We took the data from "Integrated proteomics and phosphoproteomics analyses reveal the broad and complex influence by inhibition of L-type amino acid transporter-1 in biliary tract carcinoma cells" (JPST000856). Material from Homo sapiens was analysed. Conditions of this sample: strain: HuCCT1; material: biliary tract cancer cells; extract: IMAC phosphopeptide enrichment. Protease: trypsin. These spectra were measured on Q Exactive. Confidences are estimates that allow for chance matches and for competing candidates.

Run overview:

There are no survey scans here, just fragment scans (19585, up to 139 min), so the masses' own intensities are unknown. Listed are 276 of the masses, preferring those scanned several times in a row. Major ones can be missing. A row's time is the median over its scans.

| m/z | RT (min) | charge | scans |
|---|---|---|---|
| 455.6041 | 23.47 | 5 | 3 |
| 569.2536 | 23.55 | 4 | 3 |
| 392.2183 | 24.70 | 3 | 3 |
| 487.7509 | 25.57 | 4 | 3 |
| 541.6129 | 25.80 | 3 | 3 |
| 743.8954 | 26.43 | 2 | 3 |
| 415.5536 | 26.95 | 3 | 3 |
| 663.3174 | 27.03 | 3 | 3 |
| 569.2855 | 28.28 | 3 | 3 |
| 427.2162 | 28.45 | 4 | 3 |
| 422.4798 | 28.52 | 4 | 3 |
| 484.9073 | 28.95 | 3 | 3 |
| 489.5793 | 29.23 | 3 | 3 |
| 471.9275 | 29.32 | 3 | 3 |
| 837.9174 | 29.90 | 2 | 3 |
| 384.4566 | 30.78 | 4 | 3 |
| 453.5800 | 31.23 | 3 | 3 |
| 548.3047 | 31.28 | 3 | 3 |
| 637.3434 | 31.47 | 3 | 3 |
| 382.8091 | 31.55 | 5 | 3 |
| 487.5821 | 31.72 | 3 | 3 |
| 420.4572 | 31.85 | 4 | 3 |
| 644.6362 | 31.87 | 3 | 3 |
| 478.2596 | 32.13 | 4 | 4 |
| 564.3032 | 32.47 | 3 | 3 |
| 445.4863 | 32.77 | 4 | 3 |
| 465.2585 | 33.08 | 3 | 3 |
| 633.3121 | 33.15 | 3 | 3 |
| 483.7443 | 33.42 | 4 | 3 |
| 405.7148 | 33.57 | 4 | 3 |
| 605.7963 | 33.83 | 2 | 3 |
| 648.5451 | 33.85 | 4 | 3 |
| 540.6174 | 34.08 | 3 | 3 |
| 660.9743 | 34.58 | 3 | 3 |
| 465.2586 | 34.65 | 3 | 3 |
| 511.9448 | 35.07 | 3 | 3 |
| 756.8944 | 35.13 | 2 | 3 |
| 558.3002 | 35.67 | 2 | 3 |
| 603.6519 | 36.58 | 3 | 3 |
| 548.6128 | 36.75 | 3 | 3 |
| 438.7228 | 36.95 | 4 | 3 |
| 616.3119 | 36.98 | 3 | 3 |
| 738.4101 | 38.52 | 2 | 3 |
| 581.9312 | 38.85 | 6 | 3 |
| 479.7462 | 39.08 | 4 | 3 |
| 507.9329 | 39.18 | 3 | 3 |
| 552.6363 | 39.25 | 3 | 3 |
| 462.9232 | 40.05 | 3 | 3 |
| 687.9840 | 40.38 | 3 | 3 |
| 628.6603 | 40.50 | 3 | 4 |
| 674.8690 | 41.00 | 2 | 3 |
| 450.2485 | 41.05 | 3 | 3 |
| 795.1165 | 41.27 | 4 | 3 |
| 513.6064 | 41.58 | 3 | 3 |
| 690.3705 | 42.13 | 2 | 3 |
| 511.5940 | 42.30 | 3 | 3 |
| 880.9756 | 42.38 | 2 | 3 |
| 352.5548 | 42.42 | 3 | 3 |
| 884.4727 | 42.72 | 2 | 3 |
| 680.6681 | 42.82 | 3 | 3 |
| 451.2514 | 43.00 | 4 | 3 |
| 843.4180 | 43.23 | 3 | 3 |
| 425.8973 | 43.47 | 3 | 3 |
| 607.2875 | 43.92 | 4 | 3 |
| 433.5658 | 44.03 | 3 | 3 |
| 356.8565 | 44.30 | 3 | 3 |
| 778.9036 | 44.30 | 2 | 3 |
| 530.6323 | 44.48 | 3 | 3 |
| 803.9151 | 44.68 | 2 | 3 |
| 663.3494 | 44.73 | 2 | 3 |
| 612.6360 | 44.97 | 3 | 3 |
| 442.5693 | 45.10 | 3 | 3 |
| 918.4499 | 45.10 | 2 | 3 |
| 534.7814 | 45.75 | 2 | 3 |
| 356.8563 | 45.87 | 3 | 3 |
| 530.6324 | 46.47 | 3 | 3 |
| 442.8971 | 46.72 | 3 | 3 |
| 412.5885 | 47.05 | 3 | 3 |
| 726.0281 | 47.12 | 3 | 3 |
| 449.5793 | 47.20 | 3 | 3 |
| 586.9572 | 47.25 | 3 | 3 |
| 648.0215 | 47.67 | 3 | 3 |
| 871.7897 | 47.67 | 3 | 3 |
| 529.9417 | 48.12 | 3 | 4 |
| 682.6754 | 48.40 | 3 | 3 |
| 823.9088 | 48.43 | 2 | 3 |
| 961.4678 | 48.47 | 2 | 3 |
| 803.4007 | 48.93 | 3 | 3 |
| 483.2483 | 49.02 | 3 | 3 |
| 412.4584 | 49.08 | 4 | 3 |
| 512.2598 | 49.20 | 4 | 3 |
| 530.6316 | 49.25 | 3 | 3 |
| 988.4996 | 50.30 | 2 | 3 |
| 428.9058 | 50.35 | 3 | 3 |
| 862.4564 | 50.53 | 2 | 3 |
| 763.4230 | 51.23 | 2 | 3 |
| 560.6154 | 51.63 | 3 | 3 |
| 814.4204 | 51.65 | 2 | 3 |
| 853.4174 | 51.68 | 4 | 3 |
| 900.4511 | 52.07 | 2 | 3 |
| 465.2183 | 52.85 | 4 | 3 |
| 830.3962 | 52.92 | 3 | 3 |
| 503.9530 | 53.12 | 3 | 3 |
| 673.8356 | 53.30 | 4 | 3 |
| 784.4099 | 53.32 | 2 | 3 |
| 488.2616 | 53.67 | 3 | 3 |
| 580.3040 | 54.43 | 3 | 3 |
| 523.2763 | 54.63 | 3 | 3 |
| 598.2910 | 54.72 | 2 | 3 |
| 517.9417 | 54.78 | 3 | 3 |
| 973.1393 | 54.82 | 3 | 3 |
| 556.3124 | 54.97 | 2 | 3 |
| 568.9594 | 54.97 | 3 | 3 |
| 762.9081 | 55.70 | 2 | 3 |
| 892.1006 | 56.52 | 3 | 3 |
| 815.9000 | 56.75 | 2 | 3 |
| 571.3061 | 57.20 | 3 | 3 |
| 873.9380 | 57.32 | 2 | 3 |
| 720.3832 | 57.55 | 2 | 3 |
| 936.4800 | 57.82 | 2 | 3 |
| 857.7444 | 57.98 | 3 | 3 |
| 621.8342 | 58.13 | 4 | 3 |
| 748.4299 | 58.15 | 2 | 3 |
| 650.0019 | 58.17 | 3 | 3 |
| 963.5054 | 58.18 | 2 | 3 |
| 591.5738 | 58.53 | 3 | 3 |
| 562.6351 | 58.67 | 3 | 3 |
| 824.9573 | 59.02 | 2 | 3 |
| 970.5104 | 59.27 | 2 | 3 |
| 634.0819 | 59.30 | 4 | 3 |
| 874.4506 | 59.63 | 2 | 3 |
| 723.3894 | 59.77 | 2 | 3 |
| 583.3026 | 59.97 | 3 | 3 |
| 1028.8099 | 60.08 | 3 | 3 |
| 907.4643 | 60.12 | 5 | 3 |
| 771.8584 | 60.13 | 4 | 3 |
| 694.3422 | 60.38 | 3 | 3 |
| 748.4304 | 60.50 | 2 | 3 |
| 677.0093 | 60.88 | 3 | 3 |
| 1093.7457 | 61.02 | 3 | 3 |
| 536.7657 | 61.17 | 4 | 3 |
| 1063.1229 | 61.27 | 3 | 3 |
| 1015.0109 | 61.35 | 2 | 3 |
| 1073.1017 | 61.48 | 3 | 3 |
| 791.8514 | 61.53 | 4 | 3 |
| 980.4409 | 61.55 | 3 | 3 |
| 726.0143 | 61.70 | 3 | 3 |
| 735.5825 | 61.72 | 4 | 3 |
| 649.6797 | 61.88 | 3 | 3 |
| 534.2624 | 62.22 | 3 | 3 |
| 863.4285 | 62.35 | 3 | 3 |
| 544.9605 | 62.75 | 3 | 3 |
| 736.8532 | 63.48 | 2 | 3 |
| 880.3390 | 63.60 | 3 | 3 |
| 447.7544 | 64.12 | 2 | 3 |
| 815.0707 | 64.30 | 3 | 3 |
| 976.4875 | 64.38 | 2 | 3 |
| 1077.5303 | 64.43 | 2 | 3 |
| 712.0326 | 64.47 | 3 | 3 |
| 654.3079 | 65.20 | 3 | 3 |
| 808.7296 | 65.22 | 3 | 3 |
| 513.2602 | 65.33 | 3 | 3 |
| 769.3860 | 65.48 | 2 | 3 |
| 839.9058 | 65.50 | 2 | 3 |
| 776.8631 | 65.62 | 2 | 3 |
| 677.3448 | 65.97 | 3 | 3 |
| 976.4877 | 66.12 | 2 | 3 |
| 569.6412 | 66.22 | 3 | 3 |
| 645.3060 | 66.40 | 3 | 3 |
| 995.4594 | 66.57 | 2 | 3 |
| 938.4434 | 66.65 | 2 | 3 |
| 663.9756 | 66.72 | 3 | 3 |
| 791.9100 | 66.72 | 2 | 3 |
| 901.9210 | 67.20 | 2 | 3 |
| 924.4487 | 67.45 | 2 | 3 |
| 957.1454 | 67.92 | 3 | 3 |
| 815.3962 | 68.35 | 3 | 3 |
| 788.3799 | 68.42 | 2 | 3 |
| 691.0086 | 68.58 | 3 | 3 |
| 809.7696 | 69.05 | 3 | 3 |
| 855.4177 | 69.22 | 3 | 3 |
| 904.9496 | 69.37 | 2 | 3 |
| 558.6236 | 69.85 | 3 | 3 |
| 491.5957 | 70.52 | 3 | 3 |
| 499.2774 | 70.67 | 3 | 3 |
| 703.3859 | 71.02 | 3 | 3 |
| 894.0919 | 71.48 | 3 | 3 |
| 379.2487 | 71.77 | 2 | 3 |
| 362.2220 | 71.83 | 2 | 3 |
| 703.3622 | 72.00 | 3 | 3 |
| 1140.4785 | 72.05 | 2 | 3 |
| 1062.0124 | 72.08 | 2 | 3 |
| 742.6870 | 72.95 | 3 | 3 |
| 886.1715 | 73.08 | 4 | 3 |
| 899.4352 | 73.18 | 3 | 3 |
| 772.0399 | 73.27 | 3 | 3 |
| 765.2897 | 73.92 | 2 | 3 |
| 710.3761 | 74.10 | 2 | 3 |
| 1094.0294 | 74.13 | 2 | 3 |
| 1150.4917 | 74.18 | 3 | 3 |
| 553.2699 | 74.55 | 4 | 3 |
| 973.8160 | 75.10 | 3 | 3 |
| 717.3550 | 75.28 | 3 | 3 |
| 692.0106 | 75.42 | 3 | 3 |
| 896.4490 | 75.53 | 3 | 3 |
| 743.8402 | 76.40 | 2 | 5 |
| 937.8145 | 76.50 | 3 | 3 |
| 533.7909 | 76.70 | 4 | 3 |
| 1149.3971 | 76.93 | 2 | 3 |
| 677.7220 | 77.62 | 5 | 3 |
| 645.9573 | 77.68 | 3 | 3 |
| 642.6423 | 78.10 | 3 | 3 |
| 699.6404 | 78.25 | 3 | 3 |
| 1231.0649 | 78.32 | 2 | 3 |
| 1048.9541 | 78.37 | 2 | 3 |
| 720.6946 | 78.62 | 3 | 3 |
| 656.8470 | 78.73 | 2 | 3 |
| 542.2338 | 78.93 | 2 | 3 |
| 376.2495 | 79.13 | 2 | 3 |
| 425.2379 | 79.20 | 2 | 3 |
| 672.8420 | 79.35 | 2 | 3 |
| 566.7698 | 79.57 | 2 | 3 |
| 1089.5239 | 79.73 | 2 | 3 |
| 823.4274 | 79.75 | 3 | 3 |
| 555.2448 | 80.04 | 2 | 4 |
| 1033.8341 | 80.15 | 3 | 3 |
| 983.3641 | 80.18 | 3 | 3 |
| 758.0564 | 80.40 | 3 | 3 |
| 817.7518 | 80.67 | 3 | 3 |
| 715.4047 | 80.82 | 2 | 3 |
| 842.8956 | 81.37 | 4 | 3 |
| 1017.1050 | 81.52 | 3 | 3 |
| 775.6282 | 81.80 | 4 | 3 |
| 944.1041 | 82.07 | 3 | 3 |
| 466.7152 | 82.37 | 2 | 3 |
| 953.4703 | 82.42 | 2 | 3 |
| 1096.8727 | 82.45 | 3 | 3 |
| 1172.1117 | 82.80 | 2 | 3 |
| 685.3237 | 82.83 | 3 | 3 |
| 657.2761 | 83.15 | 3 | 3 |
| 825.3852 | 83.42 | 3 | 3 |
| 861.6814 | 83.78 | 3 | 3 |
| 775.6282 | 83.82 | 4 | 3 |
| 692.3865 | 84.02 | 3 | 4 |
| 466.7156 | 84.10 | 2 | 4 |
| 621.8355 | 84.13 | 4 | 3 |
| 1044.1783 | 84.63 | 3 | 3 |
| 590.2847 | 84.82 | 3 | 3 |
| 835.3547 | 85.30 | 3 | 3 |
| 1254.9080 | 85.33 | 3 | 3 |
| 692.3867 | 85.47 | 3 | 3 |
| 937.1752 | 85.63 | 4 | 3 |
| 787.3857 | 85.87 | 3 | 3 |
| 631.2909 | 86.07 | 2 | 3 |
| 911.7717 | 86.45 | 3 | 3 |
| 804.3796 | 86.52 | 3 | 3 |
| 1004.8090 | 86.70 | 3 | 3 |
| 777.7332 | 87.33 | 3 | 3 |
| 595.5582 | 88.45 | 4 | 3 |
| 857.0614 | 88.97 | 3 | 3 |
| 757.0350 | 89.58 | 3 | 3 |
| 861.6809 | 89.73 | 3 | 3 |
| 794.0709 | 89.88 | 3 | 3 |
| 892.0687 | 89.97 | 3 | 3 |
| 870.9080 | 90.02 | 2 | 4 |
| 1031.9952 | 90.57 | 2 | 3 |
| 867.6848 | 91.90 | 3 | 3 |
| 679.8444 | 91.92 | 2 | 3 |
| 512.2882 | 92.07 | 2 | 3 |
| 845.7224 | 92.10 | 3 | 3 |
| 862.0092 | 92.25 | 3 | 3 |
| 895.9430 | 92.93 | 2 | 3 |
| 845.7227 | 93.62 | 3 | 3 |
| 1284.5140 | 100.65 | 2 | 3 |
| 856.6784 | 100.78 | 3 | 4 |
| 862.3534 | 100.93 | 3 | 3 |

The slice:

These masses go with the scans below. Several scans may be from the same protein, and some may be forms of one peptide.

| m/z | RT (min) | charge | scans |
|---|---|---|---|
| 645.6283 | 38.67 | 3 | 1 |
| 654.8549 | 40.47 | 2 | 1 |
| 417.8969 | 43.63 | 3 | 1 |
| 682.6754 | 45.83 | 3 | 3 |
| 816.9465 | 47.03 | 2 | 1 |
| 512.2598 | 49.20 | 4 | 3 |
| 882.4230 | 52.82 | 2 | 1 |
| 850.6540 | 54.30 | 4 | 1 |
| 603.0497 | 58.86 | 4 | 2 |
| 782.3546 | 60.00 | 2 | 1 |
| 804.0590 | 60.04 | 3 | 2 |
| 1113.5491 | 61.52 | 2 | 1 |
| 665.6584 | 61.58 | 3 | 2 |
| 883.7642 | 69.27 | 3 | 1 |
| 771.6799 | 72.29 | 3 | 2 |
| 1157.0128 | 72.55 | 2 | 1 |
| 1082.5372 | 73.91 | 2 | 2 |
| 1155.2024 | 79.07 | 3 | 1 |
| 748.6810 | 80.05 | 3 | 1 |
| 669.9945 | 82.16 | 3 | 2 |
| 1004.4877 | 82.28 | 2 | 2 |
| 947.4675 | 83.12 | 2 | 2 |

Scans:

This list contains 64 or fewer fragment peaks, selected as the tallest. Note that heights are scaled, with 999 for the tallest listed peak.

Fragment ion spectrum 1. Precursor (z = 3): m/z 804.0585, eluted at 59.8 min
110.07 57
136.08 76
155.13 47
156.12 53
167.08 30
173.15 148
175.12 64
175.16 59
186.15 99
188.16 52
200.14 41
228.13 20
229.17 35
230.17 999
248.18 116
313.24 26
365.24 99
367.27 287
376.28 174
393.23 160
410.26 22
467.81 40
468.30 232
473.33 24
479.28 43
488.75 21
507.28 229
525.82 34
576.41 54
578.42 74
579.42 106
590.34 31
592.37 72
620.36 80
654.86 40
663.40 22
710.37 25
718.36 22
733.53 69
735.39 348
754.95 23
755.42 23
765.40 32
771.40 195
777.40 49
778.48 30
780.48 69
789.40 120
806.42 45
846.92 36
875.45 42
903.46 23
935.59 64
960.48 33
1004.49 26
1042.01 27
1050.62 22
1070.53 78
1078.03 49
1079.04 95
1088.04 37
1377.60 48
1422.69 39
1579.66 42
Peak assignments:
y1	376.28
y2	733.53
y2++	367.27
b1	393.23
b2	507.28
b3	620.36
b4	735.39
b5	806.42
y8-H3PO4++	710.37
y11-H3PO4++	846.92
y12-H3PO4++	903.46
y13-H3PO4++	960.48
b4-NH3	718.36
b5-NH3	789.40
b6-H2O	875.45
b7-H2O	1004.49
b10-H2O	1377.60
b12-H3PO4	1579.66
a1	365.24
a2	479.28
a3	592.37
p-H3PO4+++	771.40
internal-NL-CO	200.14
internal-NL	228.13
immonium Y	136.08
tag ion	230.17
Sequences that fit:
1. (tmt)-YNLDASEEEDS(ph)N(deam)K(tmt)K(tmt), probable, 85%
Source protein: Zinc finger Ran-binding domain-containing protein 2 (ZRANB2, O95218)

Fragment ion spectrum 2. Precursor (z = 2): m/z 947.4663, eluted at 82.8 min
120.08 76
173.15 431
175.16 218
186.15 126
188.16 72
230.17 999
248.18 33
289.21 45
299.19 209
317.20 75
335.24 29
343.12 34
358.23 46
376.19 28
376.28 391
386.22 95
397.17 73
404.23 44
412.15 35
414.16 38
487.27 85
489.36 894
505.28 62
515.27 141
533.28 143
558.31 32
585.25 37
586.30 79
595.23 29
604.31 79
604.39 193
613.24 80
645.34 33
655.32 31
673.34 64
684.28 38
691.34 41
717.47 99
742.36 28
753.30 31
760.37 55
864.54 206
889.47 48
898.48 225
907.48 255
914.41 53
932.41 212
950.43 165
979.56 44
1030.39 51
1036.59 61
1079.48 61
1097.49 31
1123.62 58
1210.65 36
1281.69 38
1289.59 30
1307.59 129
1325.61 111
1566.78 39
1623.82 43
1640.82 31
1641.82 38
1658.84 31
Peak assignments:
y1	376.28
y2	489.36
y3	604.39
y4	717.47
y5	864.54
y6	979.56
y7	1036.59
y8	1123.62
y9	1210.65
y10	1281.69
b1	397.17
b3	613.24
b4	684.28
b8	1030.39
b2-H3PO4	386.22
b3-H3PO4	515.27
b3-H2O	595.23
b4-H3PO4	586.30
b5-H3PO4	673.34
b5-H2O	753.30
b6-H3PO4	760.37
b8-H3PO4	932.41
b9-H3PO4	1079.48
b11-H3PO4	1307.59
a3	585.25
p-H3PO4++	898.48
internal-DFL	376.19
immonium F	120.08
tag ion	230.17
Sequences that fit:
1. (tmt)-S(ph)SEASSGDFLDLK(tmt), probable, 90%
2. (tmt)-SS(ph)EASSGDFLDLK(tmt), unlikely, 10%
Source protein: Jupiter microtubule associated homolog 1 (JPT1, Q9UK76)

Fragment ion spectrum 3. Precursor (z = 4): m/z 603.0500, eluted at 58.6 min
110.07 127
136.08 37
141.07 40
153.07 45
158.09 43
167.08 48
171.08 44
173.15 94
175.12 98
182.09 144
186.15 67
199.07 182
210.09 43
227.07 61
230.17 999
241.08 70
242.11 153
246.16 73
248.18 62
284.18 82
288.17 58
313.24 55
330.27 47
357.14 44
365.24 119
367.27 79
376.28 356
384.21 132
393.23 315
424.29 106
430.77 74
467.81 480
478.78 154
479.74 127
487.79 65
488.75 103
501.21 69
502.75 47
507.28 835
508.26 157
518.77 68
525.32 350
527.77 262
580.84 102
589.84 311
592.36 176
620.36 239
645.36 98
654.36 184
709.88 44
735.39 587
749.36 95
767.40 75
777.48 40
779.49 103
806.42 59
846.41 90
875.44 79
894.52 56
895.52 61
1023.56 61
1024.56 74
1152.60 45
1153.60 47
Relative to scan 1, the neutral mass is about 0.98 Da lighter. The peaks in common include that scan's b1, b2, b3, b4, b5, y1 and y2++.
Peak assignments:
y1	376.28
y2++	367.27
y3++	424.29
y4++	467.81
y5++	525.32
y6++	589.84
y7++	654.36
b1	393.23
b2	507.28
b3	620.36
b4	735.39
b5	806.42
y6-H2O++	580.84
y7-H2O++	645.36
y8-H2O++	709.88
b6-H3PO4	875.44
a1	365.24
a3	592.36
immonium Y	136.08
tag ion	230.17
Sequences that fit:
1. (tmt)-YNLDAS(ph)EEEDSNK(tmt)K(tmt), confident, 99%
Source protein: Zinc finger Ran-binding domain-containing protein 2 (ZRANB2, O95218)

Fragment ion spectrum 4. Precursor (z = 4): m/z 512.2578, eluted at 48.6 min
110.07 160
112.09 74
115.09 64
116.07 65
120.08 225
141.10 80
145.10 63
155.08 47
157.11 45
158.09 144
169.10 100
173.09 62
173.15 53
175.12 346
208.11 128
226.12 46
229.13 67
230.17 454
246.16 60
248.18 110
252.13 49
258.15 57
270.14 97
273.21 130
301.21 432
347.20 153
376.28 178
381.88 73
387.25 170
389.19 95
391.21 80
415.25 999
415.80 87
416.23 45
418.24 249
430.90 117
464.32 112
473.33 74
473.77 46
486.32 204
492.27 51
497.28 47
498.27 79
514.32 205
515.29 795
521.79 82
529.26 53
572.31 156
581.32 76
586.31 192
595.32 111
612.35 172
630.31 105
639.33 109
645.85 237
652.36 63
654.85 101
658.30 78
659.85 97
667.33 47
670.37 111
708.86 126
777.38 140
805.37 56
Peak assignments:
y1	175.12
y2	246.16
y3	347.20
y4	418.24
y5	515.29
y5++	258.15
y6	612.35
b1	301.21
b2	415.25
b3	514.32
y1-H2O	157.11
y1-NH3	158.09
y2-NH3	229.13
y5-H2O	497.28
y5-NH3	498.27
y6-NH3	595.32
b5-H3PO4	670.37
a1	273.21
a2	387.25
a3	486.32
internal-PA-CO	141.10
internal-AT-CO	145.10
internal-AT-H2O	155.08
internal-PA	169.10
internal-AT	173.09
internal-PAT-H2O	252.13
internal-PAT	270.14
internal-PHREF	667.33
immonium H	110.07
immonium R-NH3	112.09
immonium F	120.08
tag ion	230.17
Sequences that fit:
1. (tmt)-ANVSS(ph)PHREFPPATAR, likely, 80%
2. (tmt)-ANVS(ph)SPHREFPPATAR, unlikely, 20%
Source protein: Proteasome inhibitor PI31 subunit (PSMF1, Q92530)

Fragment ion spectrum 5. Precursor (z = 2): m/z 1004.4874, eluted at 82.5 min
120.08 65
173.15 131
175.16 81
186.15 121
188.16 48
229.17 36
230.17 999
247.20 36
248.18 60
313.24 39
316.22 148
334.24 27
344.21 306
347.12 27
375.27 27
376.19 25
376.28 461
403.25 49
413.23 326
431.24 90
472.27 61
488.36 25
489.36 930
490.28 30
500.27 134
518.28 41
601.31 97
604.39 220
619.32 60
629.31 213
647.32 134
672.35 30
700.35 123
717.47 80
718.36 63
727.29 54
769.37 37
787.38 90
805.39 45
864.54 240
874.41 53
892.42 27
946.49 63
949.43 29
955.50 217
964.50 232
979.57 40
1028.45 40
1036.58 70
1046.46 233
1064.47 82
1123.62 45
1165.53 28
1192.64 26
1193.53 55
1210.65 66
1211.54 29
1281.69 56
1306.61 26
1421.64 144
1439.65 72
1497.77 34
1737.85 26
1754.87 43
Compared with scan 2, the neutral mass is about 114.04 Da heavier. The peaks in common include that scan's y3, y4, y5, y6, y7, y8, y9 and y10. Shifted by that mass: that scan's b3 to 727.29 (b4 here).
Peak assignments:
y1	376.28
y2	489.36
y3	604.39
y4	717.47
y5	864.54
y6	979.57
y7	1036.58
y8	1123.62
y9	1210.65
y10	1281.69
b1	344.21
b2	431.24
b4	727.29
y9-H2O	1192.64
b2-H2O	413.23
b3-H3PO4	500.27
b4-H3PO4	629.31
b5-H3PO4	700.35
b6-H3PO4	787.38
b7-H3PO4	874.41
b9-H3PO4	1046.46
b10-H3PO4	1193.53
b11-H3PO4	1306.61
b12-H3PO4	1421.64
a1	316.22
a2	403.25
p-H3PO4++	955.50
internal-SSGD	347.12
internal-DFL	376.19
immonium F	120.08
tag ion	230.17
Sequences that fit:
1. (tmt)-NSS(ph)EASSGDFLDLK(tmt), possible, 55%
2. (tmt)-NS(ph)SEASSGDFLDLK(tmt), unlikely, 30%
3. (tmt)-NSSEAS(ph)SGDFLDLK(tmt), unlikely, 10%
Source protein: Jupiter microtubule associated homolog 1 (JPT1, Q9UK76)

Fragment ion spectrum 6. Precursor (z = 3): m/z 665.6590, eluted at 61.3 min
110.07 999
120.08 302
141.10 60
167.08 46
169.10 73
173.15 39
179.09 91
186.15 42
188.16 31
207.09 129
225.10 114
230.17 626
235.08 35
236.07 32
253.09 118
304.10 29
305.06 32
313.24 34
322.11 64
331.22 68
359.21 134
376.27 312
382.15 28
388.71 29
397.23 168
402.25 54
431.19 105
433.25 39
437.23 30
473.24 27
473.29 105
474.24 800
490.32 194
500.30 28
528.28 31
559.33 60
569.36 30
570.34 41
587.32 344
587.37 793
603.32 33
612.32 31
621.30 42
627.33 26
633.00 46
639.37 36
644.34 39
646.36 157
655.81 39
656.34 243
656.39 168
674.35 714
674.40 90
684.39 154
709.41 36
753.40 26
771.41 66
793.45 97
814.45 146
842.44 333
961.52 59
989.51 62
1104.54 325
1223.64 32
Peak assignments:
y1	376.27
y2	490.32
y3	587.37
b1	359.21
b2	474.24
b3	587.32
b4	674.35
b5	771.41
b6	842.44
b7	989.51
b8	1104.54
b9++	621.30
y2-NH3	473.29
y3-H2O	569.36
y3-NH3	570.34
y4-H3PO4	656.39
y5-H3PO4	793.45
y5-H3PO4++	397.23
y7-H3PO4++	528.28
y9-H3PO4	1223.64
y9-H3PO4++	612.32
b4-H2O	656.34
b5-H2O	753.40
b10-H3PO4++	655.81
a1	331.22
a3	559.33
a4	646.36
a6	814.45
a7	961.52
p-H3PO4+++	633.00
internal-PA-CO	141.10
internal-PA	169.10
internal-DH-CO	225.10
internal-DH	253.09
internal-HS(ph)	305.06
internal-PAFD	431.19
immonium H	110.07
immonium F	120.08
tag ion	230.17
Sequences that fit:
1. (tmt)-EDLSPAFDHS(ph)PNK(tmt), confident, 99%
Source protein: Tyrosine-protein phosphatase non-receptor type 2 (PTPN2, P17706)

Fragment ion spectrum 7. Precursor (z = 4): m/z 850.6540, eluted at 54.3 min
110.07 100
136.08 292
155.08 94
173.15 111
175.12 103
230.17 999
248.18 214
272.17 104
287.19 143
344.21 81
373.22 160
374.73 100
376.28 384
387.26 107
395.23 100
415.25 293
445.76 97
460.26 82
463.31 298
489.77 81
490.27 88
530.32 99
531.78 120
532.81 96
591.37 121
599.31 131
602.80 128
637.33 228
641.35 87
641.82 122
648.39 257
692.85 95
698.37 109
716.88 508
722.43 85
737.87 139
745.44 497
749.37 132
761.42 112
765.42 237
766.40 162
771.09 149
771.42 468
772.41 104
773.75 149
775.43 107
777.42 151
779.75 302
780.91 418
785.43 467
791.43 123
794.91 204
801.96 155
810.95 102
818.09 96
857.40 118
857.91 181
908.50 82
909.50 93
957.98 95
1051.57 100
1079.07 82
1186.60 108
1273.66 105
Peak assignments:
y1	376.28
y4++	374.73
y6++	489.77
b8++	531.78
b10++	641.82
b12++	749.37
b14++	857.40
y9-H3PO4	1273.66
y9-H3PO4++	637.33
y11-H3PO4++	737.87
immonium Y	136.08
tag ion	230.17
y6++ M+1	490.27
b14++ M+1	857.91
Sequences that fit:
1. (tmt)-RGPNYTSGYGTNSELSNPS(ph)ETESERK(tmt) with an M+1 precursor, likely, 70%
2. (tmt)-RGPNYTSGYGTNSELSNPSET(ph)ESERK(tmt) with an M+1 precursor, unlikely, 5%
3. (tmt)-RGPNYTSGYGTNSELS(ph)NPSETESERK(tmt) with an M+1 precursor, unlikely, 5%
Source protein: RNA-binding protein FXR1 (FXR1, P51114)

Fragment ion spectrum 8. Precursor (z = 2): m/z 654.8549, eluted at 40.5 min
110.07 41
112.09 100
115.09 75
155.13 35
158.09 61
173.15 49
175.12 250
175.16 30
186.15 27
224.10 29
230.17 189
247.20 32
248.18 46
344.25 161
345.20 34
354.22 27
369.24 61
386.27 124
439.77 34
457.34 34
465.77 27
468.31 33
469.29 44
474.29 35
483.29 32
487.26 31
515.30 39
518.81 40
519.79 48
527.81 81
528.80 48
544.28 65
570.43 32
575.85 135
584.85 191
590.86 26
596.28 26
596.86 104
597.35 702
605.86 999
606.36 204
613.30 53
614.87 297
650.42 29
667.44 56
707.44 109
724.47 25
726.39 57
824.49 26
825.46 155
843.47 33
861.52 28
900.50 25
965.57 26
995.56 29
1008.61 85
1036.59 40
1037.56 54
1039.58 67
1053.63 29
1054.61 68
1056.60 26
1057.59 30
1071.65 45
Peak assignments:
y1	175.12
y5	487.26
y6	544.28
b1	386.27
y1-NH3	158.09
y7-H3PO4	613.30
y8-H3PO4	726.39
y9-H3PO4	825.46
b2-NH3	468.31
b4-H3PO4	667.44
b5-H3PO4	724.47
b7-H3PO4++	439.77
b8-H3PO4	965.57
b8-H3PO4++	483.29
b9-H3PO4++	518.81
a2	457.34
a3	570.43
p-H3PO4++	605.86
immonium R-NH3	112.09
tag ion	230.17
Sequences that fit:
1. (tmt)-RVLS(ph)GPGSAR, confident, 99%
Source protein: Caspase recruitment domain-containing protein 10 (CARD10, Q9BWT7)

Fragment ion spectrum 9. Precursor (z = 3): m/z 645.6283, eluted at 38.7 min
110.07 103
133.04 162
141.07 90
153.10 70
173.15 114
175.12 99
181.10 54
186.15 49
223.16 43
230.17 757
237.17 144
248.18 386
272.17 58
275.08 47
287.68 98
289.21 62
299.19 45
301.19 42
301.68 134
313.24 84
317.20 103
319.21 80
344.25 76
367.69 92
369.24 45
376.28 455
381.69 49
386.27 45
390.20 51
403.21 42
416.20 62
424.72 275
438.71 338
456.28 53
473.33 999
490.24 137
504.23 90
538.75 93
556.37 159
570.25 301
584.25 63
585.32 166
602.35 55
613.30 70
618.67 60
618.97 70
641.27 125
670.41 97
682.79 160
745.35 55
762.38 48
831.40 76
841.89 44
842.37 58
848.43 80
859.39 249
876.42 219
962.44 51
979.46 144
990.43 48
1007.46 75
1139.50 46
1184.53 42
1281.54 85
Peak assignments:
y1	376.28
y2	473.33
y2++	237.17
b1	386.27
b3	602.35
b3++	301.68
b4	762.38
b4++	381.69
b5	876.42
b5++	438.71
b6	1007.46
b6++	504.23
b7++	584.25
b8	1281.54
b8++	641.27
y3-H3PO4	556.37
y4-H3PO4	670.41
b2-NH3	456.28
b3-NH3	585.32
b4-NH3	745.35
b5-NH3	859.39
b6-NH3	990.43
b9-H3PO4++	682.79
a6	979.46
internal-C(cam)N	275.08
immonium C(cam)	133.04
tag ion	230.17
Sequences that fit:
1. (tmt)-RSEC(cam)NMC(cam)NT(ph)PK(tmt), confident, 99%
Source protein: Zinc finger Ran-binding domain-containing protein 2 (ZRANB2, O95218)

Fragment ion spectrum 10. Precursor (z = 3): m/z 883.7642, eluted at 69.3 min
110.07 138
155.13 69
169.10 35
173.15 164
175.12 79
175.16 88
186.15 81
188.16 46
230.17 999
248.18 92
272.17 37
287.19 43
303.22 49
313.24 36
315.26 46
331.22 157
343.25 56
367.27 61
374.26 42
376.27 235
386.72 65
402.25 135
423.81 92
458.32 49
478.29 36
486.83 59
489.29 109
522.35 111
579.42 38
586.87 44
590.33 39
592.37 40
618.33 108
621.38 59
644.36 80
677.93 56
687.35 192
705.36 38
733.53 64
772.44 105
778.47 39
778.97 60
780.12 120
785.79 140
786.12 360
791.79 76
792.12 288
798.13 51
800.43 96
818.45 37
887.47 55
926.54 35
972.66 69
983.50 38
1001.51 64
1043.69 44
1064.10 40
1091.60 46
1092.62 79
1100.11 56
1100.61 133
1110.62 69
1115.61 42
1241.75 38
Peak assignments:
y1	376.27
y2	733.53
y2++	367.27
y3++	423.81
b1	331.22
b2	402.25
b3	489.29
b4	618.33
b5	705.36
b6	818.45
y4-H3PO4++	458.32
y5-H3PO4	972.66
y5-H3PO4++	486.83
y6-H3PO4	1043.69
y6-H3PO4++	522.35
y7-H3PO4++	586.87
b5-H2O	687.35
b6-H2O	800.43
b7-H3PO4	887.47
b8-H3PO4	1001.51
a1	303.22
a2	374.26
a4	590.33
tag ion	230.17
Sequences that fit:
1. (tmt)-TASESIS(ph)NLS(ph)EAGS(ph)IK(tmt)K(tmt), probable, 95%
Source protein: CAP-Gly domain-containing linker protein 1 (CLIP1, P30622)

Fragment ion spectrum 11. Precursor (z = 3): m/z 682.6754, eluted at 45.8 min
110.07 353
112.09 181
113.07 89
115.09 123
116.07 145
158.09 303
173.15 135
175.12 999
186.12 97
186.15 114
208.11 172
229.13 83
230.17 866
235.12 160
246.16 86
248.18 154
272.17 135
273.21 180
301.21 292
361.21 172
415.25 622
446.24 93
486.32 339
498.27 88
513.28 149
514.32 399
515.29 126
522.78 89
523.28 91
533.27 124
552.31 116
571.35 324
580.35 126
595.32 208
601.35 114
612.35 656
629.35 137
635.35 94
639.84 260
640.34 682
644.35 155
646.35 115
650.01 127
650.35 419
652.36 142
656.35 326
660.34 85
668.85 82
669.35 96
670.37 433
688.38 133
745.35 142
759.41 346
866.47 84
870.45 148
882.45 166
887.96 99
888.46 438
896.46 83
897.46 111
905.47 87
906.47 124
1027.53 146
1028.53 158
Peak assignments:
y1	175.12
y2	246.16
y5	515.29
y6	612.35
y7	759.41
y8	888.46
y9++	522.78
y11++	639.84
b1	301.21
b2	415.25
b3	514.32
b4	601.35
y1-NH3	158.09
y2-NH3	229.13
y5-NH3	498.27
y6-NH3	595.32
y8-H2O	870.45
y9-NH3	1027.53
b5-H3PO4	670.37
b10-H3PO4++	668.85
a1	273.21
a3	486.32
p-H3PO4+++	650.01
internal-PH	235.12
immonium H	110.07
immonium R-NH3	112.09
tag ion	230.17
y9++ M+1	523.28
b10-H3PO4++ M+1	669.35
y9-NH3 M+1	1028.53
Sequences that fit:
1. (tmt)-ANVSS(ph)PHREFPPATAR, confident, 98%
Source protein: Proteasome inhibitor PI31 subunit (PSMF1, Q92530)

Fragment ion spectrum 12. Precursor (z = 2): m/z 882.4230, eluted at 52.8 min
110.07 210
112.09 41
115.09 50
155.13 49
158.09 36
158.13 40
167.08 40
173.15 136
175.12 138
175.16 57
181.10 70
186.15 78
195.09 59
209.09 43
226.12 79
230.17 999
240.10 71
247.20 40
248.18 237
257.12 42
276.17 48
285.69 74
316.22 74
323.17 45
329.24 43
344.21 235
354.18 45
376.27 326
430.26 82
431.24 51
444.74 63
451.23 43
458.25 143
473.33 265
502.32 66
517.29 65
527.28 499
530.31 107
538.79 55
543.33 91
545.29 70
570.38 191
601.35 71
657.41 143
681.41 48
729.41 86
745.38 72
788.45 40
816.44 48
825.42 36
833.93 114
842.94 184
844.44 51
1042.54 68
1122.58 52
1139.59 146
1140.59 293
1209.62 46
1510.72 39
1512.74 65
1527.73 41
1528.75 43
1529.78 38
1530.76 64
Peak assignments:
y1	175.12
y2	276.17
y7	745.38
y8	844.44
y10	1042.54
y11	1139.59
b1	344.21
b2	458.25
y1-NH3	158.09
b3-H3PO4	527.28
a1	316.22
a2	430.26
immonium H	110.07
immonium R-NH3	112.09
tag ion	230.17
Sequences that fit:
1. (tmt)-NNS(ph)PPTVGAFGHTR, confident, 99%
Source protein: Ankyrin repeat and LEM domain-containing protein 2 (ANKLE2, Q86XL3)

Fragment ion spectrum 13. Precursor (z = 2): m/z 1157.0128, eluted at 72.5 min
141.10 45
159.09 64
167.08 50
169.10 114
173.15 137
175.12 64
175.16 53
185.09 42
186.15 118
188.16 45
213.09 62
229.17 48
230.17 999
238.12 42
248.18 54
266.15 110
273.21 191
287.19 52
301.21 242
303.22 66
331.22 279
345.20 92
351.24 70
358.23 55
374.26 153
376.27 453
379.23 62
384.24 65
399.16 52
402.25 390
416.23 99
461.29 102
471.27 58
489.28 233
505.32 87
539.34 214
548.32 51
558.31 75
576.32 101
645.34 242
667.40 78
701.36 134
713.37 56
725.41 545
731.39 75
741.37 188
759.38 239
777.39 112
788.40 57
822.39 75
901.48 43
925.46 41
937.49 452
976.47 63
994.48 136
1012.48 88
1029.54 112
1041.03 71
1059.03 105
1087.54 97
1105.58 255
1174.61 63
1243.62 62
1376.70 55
Peak assignments:
y1	376.27
y2	539.34
y3	725.41
y5	937.49
y7	1105.58
b1	301.21
b2	402.25
b3	489.28
b4	576.32
b6	777.39
y8-H3PO4	1174.61
b2-H2O	384.24
b3-H2O	471.27
b4-H2O	558.31
b5-H2O	645.34
b6-H2O	759.38
a1	273.21
a2	374.26
a3	461.29
a4	548.32
internal-PA-CO	141.10
internal-PA	169.10
internal-PD-CO	185.09
internal-PD	213.09
internal-PAP	266.15
internal-PDW	399.16
immonium W	159.09
tag ion	230.17
Sequences that fit:
1. (tmt)-ATSSSNPS(ph)S(ph)PAPDWYK(tmt), likely, 80%
2. (tmt)-ATSSS(ph)NPSS(ph)PAPDWYK(tmt), unlikely, 15%
Source protein: Transcriptional regulator ATRX (ATRX, P46100)

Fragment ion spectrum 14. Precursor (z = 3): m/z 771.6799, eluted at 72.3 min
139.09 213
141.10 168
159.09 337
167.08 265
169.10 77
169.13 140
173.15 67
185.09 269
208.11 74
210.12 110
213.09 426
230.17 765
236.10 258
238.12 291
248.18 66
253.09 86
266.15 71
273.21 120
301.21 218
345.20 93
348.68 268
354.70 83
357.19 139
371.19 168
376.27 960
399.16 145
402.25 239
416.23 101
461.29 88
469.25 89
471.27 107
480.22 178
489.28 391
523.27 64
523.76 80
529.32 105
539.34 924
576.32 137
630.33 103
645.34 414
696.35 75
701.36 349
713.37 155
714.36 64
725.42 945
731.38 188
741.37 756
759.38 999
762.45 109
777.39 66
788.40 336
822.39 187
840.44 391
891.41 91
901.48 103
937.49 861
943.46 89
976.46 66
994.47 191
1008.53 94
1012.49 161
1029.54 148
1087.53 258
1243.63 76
Peak assignments:
y1	376.27
y2	539.34
y3	725.42
y4	840.44
y5	937.49
y5++	469.25
y6	1008.53
b1	301.21
b2	402.25
b3	489.28
b4	576.32
y3-NH3++	354.70
b3-H2O	471.27
b5-H3PO4	645.34
b6-H3PO4	759.38
b8-H3PO4	943.46
a1	273.21
a3	461.29
internal-PA-CO	141.10
internal-PS-H2O	167.08
internal-PA	169.10
internal-PS	185.09
internal-PD	213.09
internal-PAP	266.15
internal-PDW	399.16
immonium W	159.09
tag ion	230.17
Sequences that fit:
1. (tmt)-ATSSS(ph)NPSS(ph)PAPDWYK(tmt), possible, 50%
2. (tmt)-ATSSSNPS(ph)S(ph)PAPDWYK(tmt), possible, 45%
Source protein: Transcriptional regulator ATRX (ATRX, P46100)

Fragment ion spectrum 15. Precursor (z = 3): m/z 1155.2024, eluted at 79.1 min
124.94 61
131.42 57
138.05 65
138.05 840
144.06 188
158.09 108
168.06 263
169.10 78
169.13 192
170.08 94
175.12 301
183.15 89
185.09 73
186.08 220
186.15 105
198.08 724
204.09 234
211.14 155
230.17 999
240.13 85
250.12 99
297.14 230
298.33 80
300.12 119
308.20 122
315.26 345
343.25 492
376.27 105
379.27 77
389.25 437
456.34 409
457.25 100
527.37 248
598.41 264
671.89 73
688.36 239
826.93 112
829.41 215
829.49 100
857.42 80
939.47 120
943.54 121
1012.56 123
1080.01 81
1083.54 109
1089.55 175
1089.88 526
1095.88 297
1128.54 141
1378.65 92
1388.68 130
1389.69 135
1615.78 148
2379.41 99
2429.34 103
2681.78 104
Peak assignments:
y1	175.12
y3	389.25
y6	688.36
y13	1388.68
b1	343.25
b2	456.34
b3	527.37
b4	598.41
b7	829.49
b8	943.54
y1-NH3	158.09
b9-H3PO4	1012.56
a1	315.26
internal-PAA	240.13
internal-PSD	300.12
tag ion	230.17
y13 M+1	1389.69
Sequences that fit:
1. (tmt)-LLAASGSNS(ph)PTRSES(ph)PEPAATC(cam)SLPSDLTR with an M+2 precursor, possible, 45%
2. (tmt)-LLAASGSNS(ph)PTRS(ph)ESPEPAATC(cam)SLPSDLTR with an M+2 precursor, unlikely, 20%
3. (tmt)-LLAASGSNS(ph)PT(ph)RSESPEPAATC(cam)SLPSDLTR with an M+2 precursor, unlikely, 10%
4. (tmt)-LLAASGSNSPTRS(ph)ES(ph)PEPAATC(cam)SLPSDLTR with an M+2 precursor, unlikely, 5%
Source protein: CREB/ATF bZIP transcription factor (CREBZF, Q9NS37), if the peptide is right

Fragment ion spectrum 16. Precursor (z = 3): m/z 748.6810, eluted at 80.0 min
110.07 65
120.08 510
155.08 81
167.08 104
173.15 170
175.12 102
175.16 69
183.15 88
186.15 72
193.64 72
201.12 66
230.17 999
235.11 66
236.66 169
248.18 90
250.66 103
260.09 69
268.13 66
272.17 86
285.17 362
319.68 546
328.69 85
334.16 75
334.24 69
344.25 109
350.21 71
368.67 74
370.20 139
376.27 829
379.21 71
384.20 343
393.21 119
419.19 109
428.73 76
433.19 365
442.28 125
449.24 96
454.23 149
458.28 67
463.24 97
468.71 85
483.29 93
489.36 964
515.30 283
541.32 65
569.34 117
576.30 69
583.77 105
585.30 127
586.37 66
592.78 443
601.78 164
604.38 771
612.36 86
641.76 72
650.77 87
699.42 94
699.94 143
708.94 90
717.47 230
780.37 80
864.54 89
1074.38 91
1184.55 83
Relative to scan 2, this peptide measures about 350.10 Da heavier. Shared peaks include scan 2's y1, y2, y3, y4 and y5.
Peak assignments:
y1	376.27
y2	489.36
y3	604.38
y4	717.47
y5	864.54
b1++	193.64
b2++	250.66
b3++	334.16
y3-H2O	586.37
y12-H2O++	780.37
b2-NH3	483.29
b3-H3PO4	569.34
b3-H3PO4++	285.17
b4-H3PO4++	368.67
b5-H3PO4++	433.19
b6-H3PO4++	468.71
b10-H3PO4++	641.76
internal-SGD	260.09
immonium F	120.08
tag ion	230.17
Sequences that fit:
1. (tmt)-RNS(ph)S(ph)EASSGDFLDLK(tmt), possible, 55%
2. (tmt)-RNS(ph)SEAS(ph)SGDFLDLK(tmt), unlikely, 25%
3. (tmt)-RNS(ph)SEASS(ph)GDFLDLK(tmt), unlikely, 15%
Source protein: Jupiter microtubule associated homolog 1 (JPT1, Q9UK76)

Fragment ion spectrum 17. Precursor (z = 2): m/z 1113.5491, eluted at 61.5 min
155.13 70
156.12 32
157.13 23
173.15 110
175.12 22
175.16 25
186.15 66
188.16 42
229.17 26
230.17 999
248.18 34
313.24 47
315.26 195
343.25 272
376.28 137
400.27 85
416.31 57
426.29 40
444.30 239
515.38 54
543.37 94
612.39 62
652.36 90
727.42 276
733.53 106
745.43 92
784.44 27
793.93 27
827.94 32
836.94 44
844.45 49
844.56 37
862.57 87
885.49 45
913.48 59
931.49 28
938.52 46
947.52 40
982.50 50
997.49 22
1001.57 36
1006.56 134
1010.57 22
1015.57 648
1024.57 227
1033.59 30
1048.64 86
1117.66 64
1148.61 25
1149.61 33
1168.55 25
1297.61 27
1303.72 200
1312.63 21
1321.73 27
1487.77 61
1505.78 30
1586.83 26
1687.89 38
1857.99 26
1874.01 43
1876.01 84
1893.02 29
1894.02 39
Peak assignments:
y1	376.28
y2	733.53
y3	862.57
y5	1048.64
b1	343.25
b2	444.30
b3	543.37
y3-H2O	844.56
y6-H3PO4	1117.66
y8-H3PO4	1303.72
y8-H3PO4++	652.36
b2-H2O	426.29
b4-H3PO4	612.39
b5-H3PO4	727.42
b6-H3PO4	784.44
b7-H3PO4	913.48
a1	315.26
a2	416.31
a3	515.38
tag ion	230.17
Sequences that fit:
1. (tmt)-LTVS(ph)DGES(ph)GEEK(tmt)K(tmt), confident, 98%
Source protein: Transcriptional regulator ATRX (ATRX, P46100)

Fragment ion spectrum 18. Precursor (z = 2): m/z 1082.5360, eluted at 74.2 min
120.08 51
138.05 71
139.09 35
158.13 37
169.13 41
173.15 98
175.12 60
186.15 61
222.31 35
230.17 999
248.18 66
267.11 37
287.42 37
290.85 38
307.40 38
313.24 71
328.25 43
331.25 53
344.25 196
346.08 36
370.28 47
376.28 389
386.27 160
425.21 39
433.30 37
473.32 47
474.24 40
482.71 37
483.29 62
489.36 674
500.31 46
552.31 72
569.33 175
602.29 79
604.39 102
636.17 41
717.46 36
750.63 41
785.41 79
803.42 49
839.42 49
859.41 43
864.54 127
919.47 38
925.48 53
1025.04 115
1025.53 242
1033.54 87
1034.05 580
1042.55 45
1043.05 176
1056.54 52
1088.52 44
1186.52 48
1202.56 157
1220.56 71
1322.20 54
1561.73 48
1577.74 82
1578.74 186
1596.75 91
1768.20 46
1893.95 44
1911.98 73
Compared with scan 2, this peptide measures about 270.14 Da heavier. The peaks in common include that scan's y1, y2, y3 and y5.
Peak assignments:
y1	376.28
y2	489.36
y3	604.39
y5	864.54
b1	386.27
b2	500.31
b2-NH3	483.29
b3-H3PO4	569.33
b5-H3PO4	785.41
b10-H3PO4	1202.56
b13-H3PO4	1577.74
p-H3PO4++	1033.54
immonium F	120.08
tag ion	230.17
Sequences that fit:
1. (tmt)-RNS(ph)SEASSGDFLDLK(tmt), likely, 70%
2. (tmt)-RNSSEAS(ph)SGDFLDLK(tmt), unlikely, 15%
3. (tmt)-RNSSEASS(ph)GDFLDLK(tmt), unlikely, 10%
Source protein: Jupiter microtubule associated homolog 1 (JPT1, Q9UK76)

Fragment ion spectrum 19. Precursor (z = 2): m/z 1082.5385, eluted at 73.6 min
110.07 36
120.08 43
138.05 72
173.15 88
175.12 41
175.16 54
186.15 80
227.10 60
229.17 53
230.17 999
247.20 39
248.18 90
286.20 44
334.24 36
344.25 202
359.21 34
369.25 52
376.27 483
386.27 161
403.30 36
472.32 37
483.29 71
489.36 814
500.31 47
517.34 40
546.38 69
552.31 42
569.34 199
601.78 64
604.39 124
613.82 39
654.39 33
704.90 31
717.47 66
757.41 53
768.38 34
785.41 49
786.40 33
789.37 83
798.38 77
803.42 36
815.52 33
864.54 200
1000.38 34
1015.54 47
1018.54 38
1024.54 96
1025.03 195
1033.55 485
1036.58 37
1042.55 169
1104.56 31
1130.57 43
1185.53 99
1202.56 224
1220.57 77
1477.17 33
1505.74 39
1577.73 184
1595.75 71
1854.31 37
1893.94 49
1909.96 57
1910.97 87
Relative to scan 2, this peptide measures about 270.14 Da heavier. Recurring here: that scan's y1, y2, y3, y4, y5 and y7.
Peak assignments:
y1	376.27
y2	489.36
y3	604.39
y4	717.47
y5	864.54
y7	1036.58
b1	386.27
b2	500.31
b2-NH3	483.29
b3-H3PO4	569.34
b5-H3PO4	785.41
b10-H3PO4	1202.56
b10-H3PO4++	601.78
b13-H3PO4	1577.73
b13-H3PO4++	789.37
a2	472.32
p-H3PO4++	1033.55
immonium F	120.08
tag ion	230.17
Sequences that fit:
1. (tmt)-RNS(ph)SEASSGDFLDLK(tmt), probable, 85%
2. (tmt)-RNSSEAS(ph)SGDFLDLK(tmt), unlikely, 5%
Source protein: Jupiter microtubule associated homolog 1 (JPT1, Q9UK76)

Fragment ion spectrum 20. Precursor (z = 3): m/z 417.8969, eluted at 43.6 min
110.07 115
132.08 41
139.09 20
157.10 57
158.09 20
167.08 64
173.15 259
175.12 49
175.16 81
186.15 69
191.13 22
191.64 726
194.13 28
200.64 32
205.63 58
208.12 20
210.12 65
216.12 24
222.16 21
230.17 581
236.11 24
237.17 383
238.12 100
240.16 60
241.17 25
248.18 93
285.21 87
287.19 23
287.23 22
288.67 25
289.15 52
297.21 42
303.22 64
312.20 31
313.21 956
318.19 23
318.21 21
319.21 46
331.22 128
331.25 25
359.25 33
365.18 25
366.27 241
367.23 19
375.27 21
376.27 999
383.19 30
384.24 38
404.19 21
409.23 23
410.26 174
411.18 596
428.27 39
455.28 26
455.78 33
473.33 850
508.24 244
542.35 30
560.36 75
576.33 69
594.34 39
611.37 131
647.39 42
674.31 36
Peak assignments:
y1	376.27
y2	473.33
y2++	237.17
y3	560.36
y4	647.39
b1	411.18
b2	508.24
y1-NH3	359.25
y3-H2O	542.35
b2-H3PO4	410.26
b4-H3PO4	594.34
b4-H2O	674.31
a1	383.19
tag ion	230.17
Sequences that fit:
1. (tmt)-T(ph)PPSSPK(tmt), confident, 99%
Source protein: AP2-associated protein kinase 1 (AAK1, Q2M2I8) (or a close relative)

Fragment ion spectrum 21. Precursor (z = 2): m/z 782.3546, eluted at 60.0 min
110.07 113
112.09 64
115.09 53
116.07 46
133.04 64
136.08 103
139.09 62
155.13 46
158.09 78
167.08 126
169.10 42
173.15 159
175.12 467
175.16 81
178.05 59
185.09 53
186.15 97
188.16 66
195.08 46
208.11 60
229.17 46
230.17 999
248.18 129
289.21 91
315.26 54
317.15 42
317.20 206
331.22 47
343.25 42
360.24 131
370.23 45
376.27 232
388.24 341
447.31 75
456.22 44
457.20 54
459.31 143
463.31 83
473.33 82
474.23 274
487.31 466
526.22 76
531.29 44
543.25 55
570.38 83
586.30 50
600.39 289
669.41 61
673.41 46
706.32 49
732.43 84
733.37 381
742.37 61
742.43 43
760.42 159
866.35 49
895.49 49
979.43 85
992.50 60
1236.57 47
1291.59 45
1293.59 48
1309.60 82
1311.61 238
Peak assignments:
y1	175.12
y4	474.23
b1	317.20
b2	388.24
b3	487.31
b4	600.39
b5	760.42
y1-NH3	158.09
y4-H2O	456.22
y4-NH3	457.20
y5-H3PO4	543.25
y6-H3PO4	706.32
y7-H3PO4	866.35
y8-H3PO4	979.43
b2-H2O	370.23
b7-H3PO4	992.50
a1	289.21
a2	360.24
a3	459.31
a5	732.43
p-H3PO4++	733.37
internal-PS-H2O	167.08
internal-PS	185.09
immonium R-NH3	112.09
immonium C(cam)	133.04
immonium Y	136.08
tag ion	230.17
Sequences that fit:
1. (tmt)-SAVLC(cam)YS(ph)PSDR, confident, 99%
Source protein: Ankyrin repeat and LEM domain-containing protein 2 (ANKLE2, Q86XL3)

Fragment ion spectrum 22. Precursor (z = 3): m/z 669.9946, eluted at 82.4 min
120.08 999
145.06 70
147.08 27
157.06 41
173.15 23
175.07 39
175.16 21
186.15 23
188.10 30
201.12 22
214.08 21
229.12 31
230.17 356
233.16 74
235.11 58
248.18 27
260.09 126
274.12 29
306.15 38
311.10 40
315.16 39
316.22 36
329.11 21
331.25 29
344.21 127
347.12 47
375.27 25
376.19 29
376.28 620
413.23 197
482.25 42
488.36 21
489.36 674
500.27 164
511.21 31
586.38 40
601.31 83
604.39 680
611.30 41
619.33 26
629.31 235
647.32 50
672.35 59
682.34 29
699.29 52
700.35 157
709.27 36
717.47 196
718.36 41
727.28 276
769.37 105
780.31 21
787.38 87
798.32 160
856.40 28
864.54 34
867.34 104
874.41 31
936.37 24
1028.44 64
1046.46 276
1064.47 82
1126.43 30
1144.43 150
Compared with scan 2, the neutral mass is about 114.04 Da heavier. Shared peaks include that scan's y1, y2, y3, y4 and y5. Moved by the same mass: scan 2's b1 to 511.21 (b2 here), b3 to 727.28 (b4 here), b4 to 798.32 (b5 here), b8 to 1144.43 (b9 here).
Peak assignments:
y1	376.28
y2	489.36
y3	604.39
y4	717.47
y5	864.54
b1	344.21
b2	511.21
b4	727.28
b5	798.32
b9	1144.43
y3-H2O	586.38
b2-H3PO4	413.23
b3-H3PO4	500.27
b4-H3PO4	629.31
b4-H2O	709.27
b5-H3PO4	700.35
b5-H2O	780.31
b6-H3PO4	787.38
b6-H2O	867.34
b7-H3PO4	874.41
b9-H3PO4	1046.46
b9-H2O	1126.43
a1	316.22
a4	699.29
internal-SG	145.06
internal-SS-CO	147.08
internal-SS-H2O	157.06
internal-SS	175.07
internal-LD-CO	201.12
internal-LD	229.12
internal-SGD	260.09
internal-SSGD	347.12
internal-DFL	376.19
immonium F	120.08
tag ion	230.17
Sequences that fit:
1. (tmt)-NS(ph)SEASSGDFLDLK(tmt), confident, 98%
Source protein: Jupiter microtubule associated homolog 1 (JPT1, Q9UK76)

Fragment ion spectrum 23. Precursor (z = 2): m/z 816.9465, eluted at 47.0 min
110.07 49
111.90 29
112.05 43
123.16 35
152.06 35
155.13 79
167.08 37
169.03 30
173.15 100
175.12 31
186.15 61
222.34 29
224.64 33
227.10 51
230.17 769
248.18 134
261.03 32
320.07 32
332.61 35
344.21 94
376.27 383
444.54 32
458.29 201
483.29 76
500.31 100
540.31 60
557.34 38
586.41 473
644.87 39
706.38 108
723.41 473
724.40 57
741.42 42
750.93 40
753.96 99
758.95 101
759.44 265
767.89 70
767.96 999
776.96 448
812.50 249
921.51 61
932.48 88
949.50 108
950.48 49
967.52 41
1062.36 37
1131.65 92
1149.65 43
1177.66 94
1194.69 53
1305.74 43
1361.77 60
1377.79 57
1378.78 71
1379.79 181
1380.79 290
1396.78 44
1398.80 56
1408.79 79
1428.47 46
Peak assignments:
y1	376.27
y3	586.41
y5	812.50
b1	344.21
b2	500.31
b3	557.34
b2-NH3	483.29
b3-NH3	540.31
b5-H3PO4	723.41
b7-H3PO4	949.50
p-H3PO4++	767.96
tag ion	230.17
Sequences that fit:
1. (tmt)-NRGPS(ph)PEPLK(tmt), confident, 99%
Source protein: Centromere protein I (CENPI, Q92674)

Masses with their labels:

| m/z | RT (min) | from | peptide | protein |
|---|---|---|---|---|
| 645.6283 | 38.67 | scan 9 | (tmt)-RSEC(cam)NMC(cam)NT(ph)PK(tmt) | ZRANB2 |
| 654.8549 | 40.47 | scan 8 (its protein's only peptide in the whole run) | (tmt)-RVLS(ph)GPGSAR | CARD10 (rests on one peptide) |
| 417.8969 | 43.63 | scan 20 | (tmt)-T(ph)PPSSPK(tmt) | AAK1 (or a close relative) |
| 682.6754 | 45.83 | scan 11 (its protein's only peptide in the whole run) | (tmt)-ANVSS(ph)PHREFPPATAR | PSMF1 (rests on one peptide) |
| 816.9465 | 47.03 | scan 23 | (tmt)-NRGPS(ph)PEPLK(tmt) | CENPI |
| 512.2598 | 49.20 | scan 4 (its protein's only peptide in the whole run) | (tmt)-ANVSS(ph)PHREFPPATAR (site uncertain) | PSMF1 (rests on one peptide) |
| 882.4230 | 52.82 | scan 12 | (tmt)-NNS(ph)PPTVGAFGHTR | ANKLE2 |
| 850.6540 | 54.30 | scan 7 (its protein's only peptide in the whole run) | (tmt)-RGPNYTSGYGTNSELSNPS(ph)ETESERK(tmt) with an M+1 precursor (site uncertain) | FXR1 (rests on one peptide) |
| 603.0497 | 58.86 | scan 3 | (tmt)-YNLDAS(ph)EEEDSNK(tmt)K(tmt) | ZRANB2 |
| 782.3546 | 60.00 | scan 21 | (tmt)-SAVLC(cam)YS(ph)PSDR | ANKLE2 |
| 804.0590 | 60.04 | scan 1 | (tmt)-YNLDASEEEDS(ph)N(deam)K(tmt)K(tmt) | ZRANB2 |
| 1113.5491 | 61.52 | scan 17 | (tmt)-LTVS(ph)DGES(ph)GEEK(tmt)K(tmt) | ATRX |
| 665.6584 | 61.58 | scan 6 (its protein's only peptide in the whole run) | (tmt)-EDLSPAFDHS(ph)PNK(tmt) | PTPN2 (rests on one peptide) |
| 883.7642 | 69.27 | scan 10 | (tmt)-TASESIS(ph)NLS(ph)EAGS(ph)IK(tmt)K(tmt) | CLIP1 |
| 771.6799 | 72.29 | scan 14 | (tmt)-ATSSS(ph)NPSS(ph)PAPDWYK(tmt) (site uncertain) | ATRX |
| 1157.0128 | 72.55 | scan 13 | (tmt)-ATSSSNPS(ph)S(ph)PAPDWYK(tmt) (site uncertain) | ATRX |
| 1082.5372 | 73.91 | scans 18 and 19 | (tmt)-RNS(ph)SEASSGDFLDLK(tmt) (site uncertain) | JPT1 |
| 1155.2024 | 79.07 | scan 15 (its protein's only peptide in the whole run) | (tmt)-LLAASGSNS(ph)PTRSES(ph)PEPAATC(cam)SLPSDLTR with an M+2 precursor (only a guess) | CREBZF, if the peptide is right (rests on one peptide) |
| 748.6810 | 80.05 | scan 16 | (tmt)-RNS(ph)S(ph)EASSGDFLDLK(tmt) (site uncertain) | JPT1 |
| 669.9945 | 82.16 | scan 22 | (tmt)-NS(ph)SEASSGDFLDLK(tmt) | JPT1 |
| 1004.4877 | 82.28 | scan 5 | (tmt)-NSS(ph)EASSGDFLDLK(tmt) (site uncertain) | JPT1 |
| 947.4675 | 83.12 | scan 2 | (tmt)-S(ph)SEASSGDFLDLK(tmt) (site uncertain) | JPT1 |

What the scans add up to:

- Scans 1, 3 and 9: 2 peptides of Zinc finger Ran-binding domain-containing protein 2 (ZRANB2, O95218). These scans cover residues 82-92 and 183-196 of its 330 residues.
- Scans 2, 5, 16, 18, 19 and 22: 3 peptides of Jupiter microtubule associated homolog 1 (JPT1, Q9UK76). These scans cover residues 85-99 of its 154 residues.
- Scans 12 and 21: 2 peptides of Ankyrin repeat and LEM domain-containing protein 2 (ANKLE2, Q86XL3). These scans cover residues 660-673 and 860-870 of its 938 residues.
- Scans 13, 14 and 17: 2 peptides of Transcriptional regulator ATRX (ATRX, P46100). These scans cover residues 1345-1357 and 1988-2003 of its 2492 residues.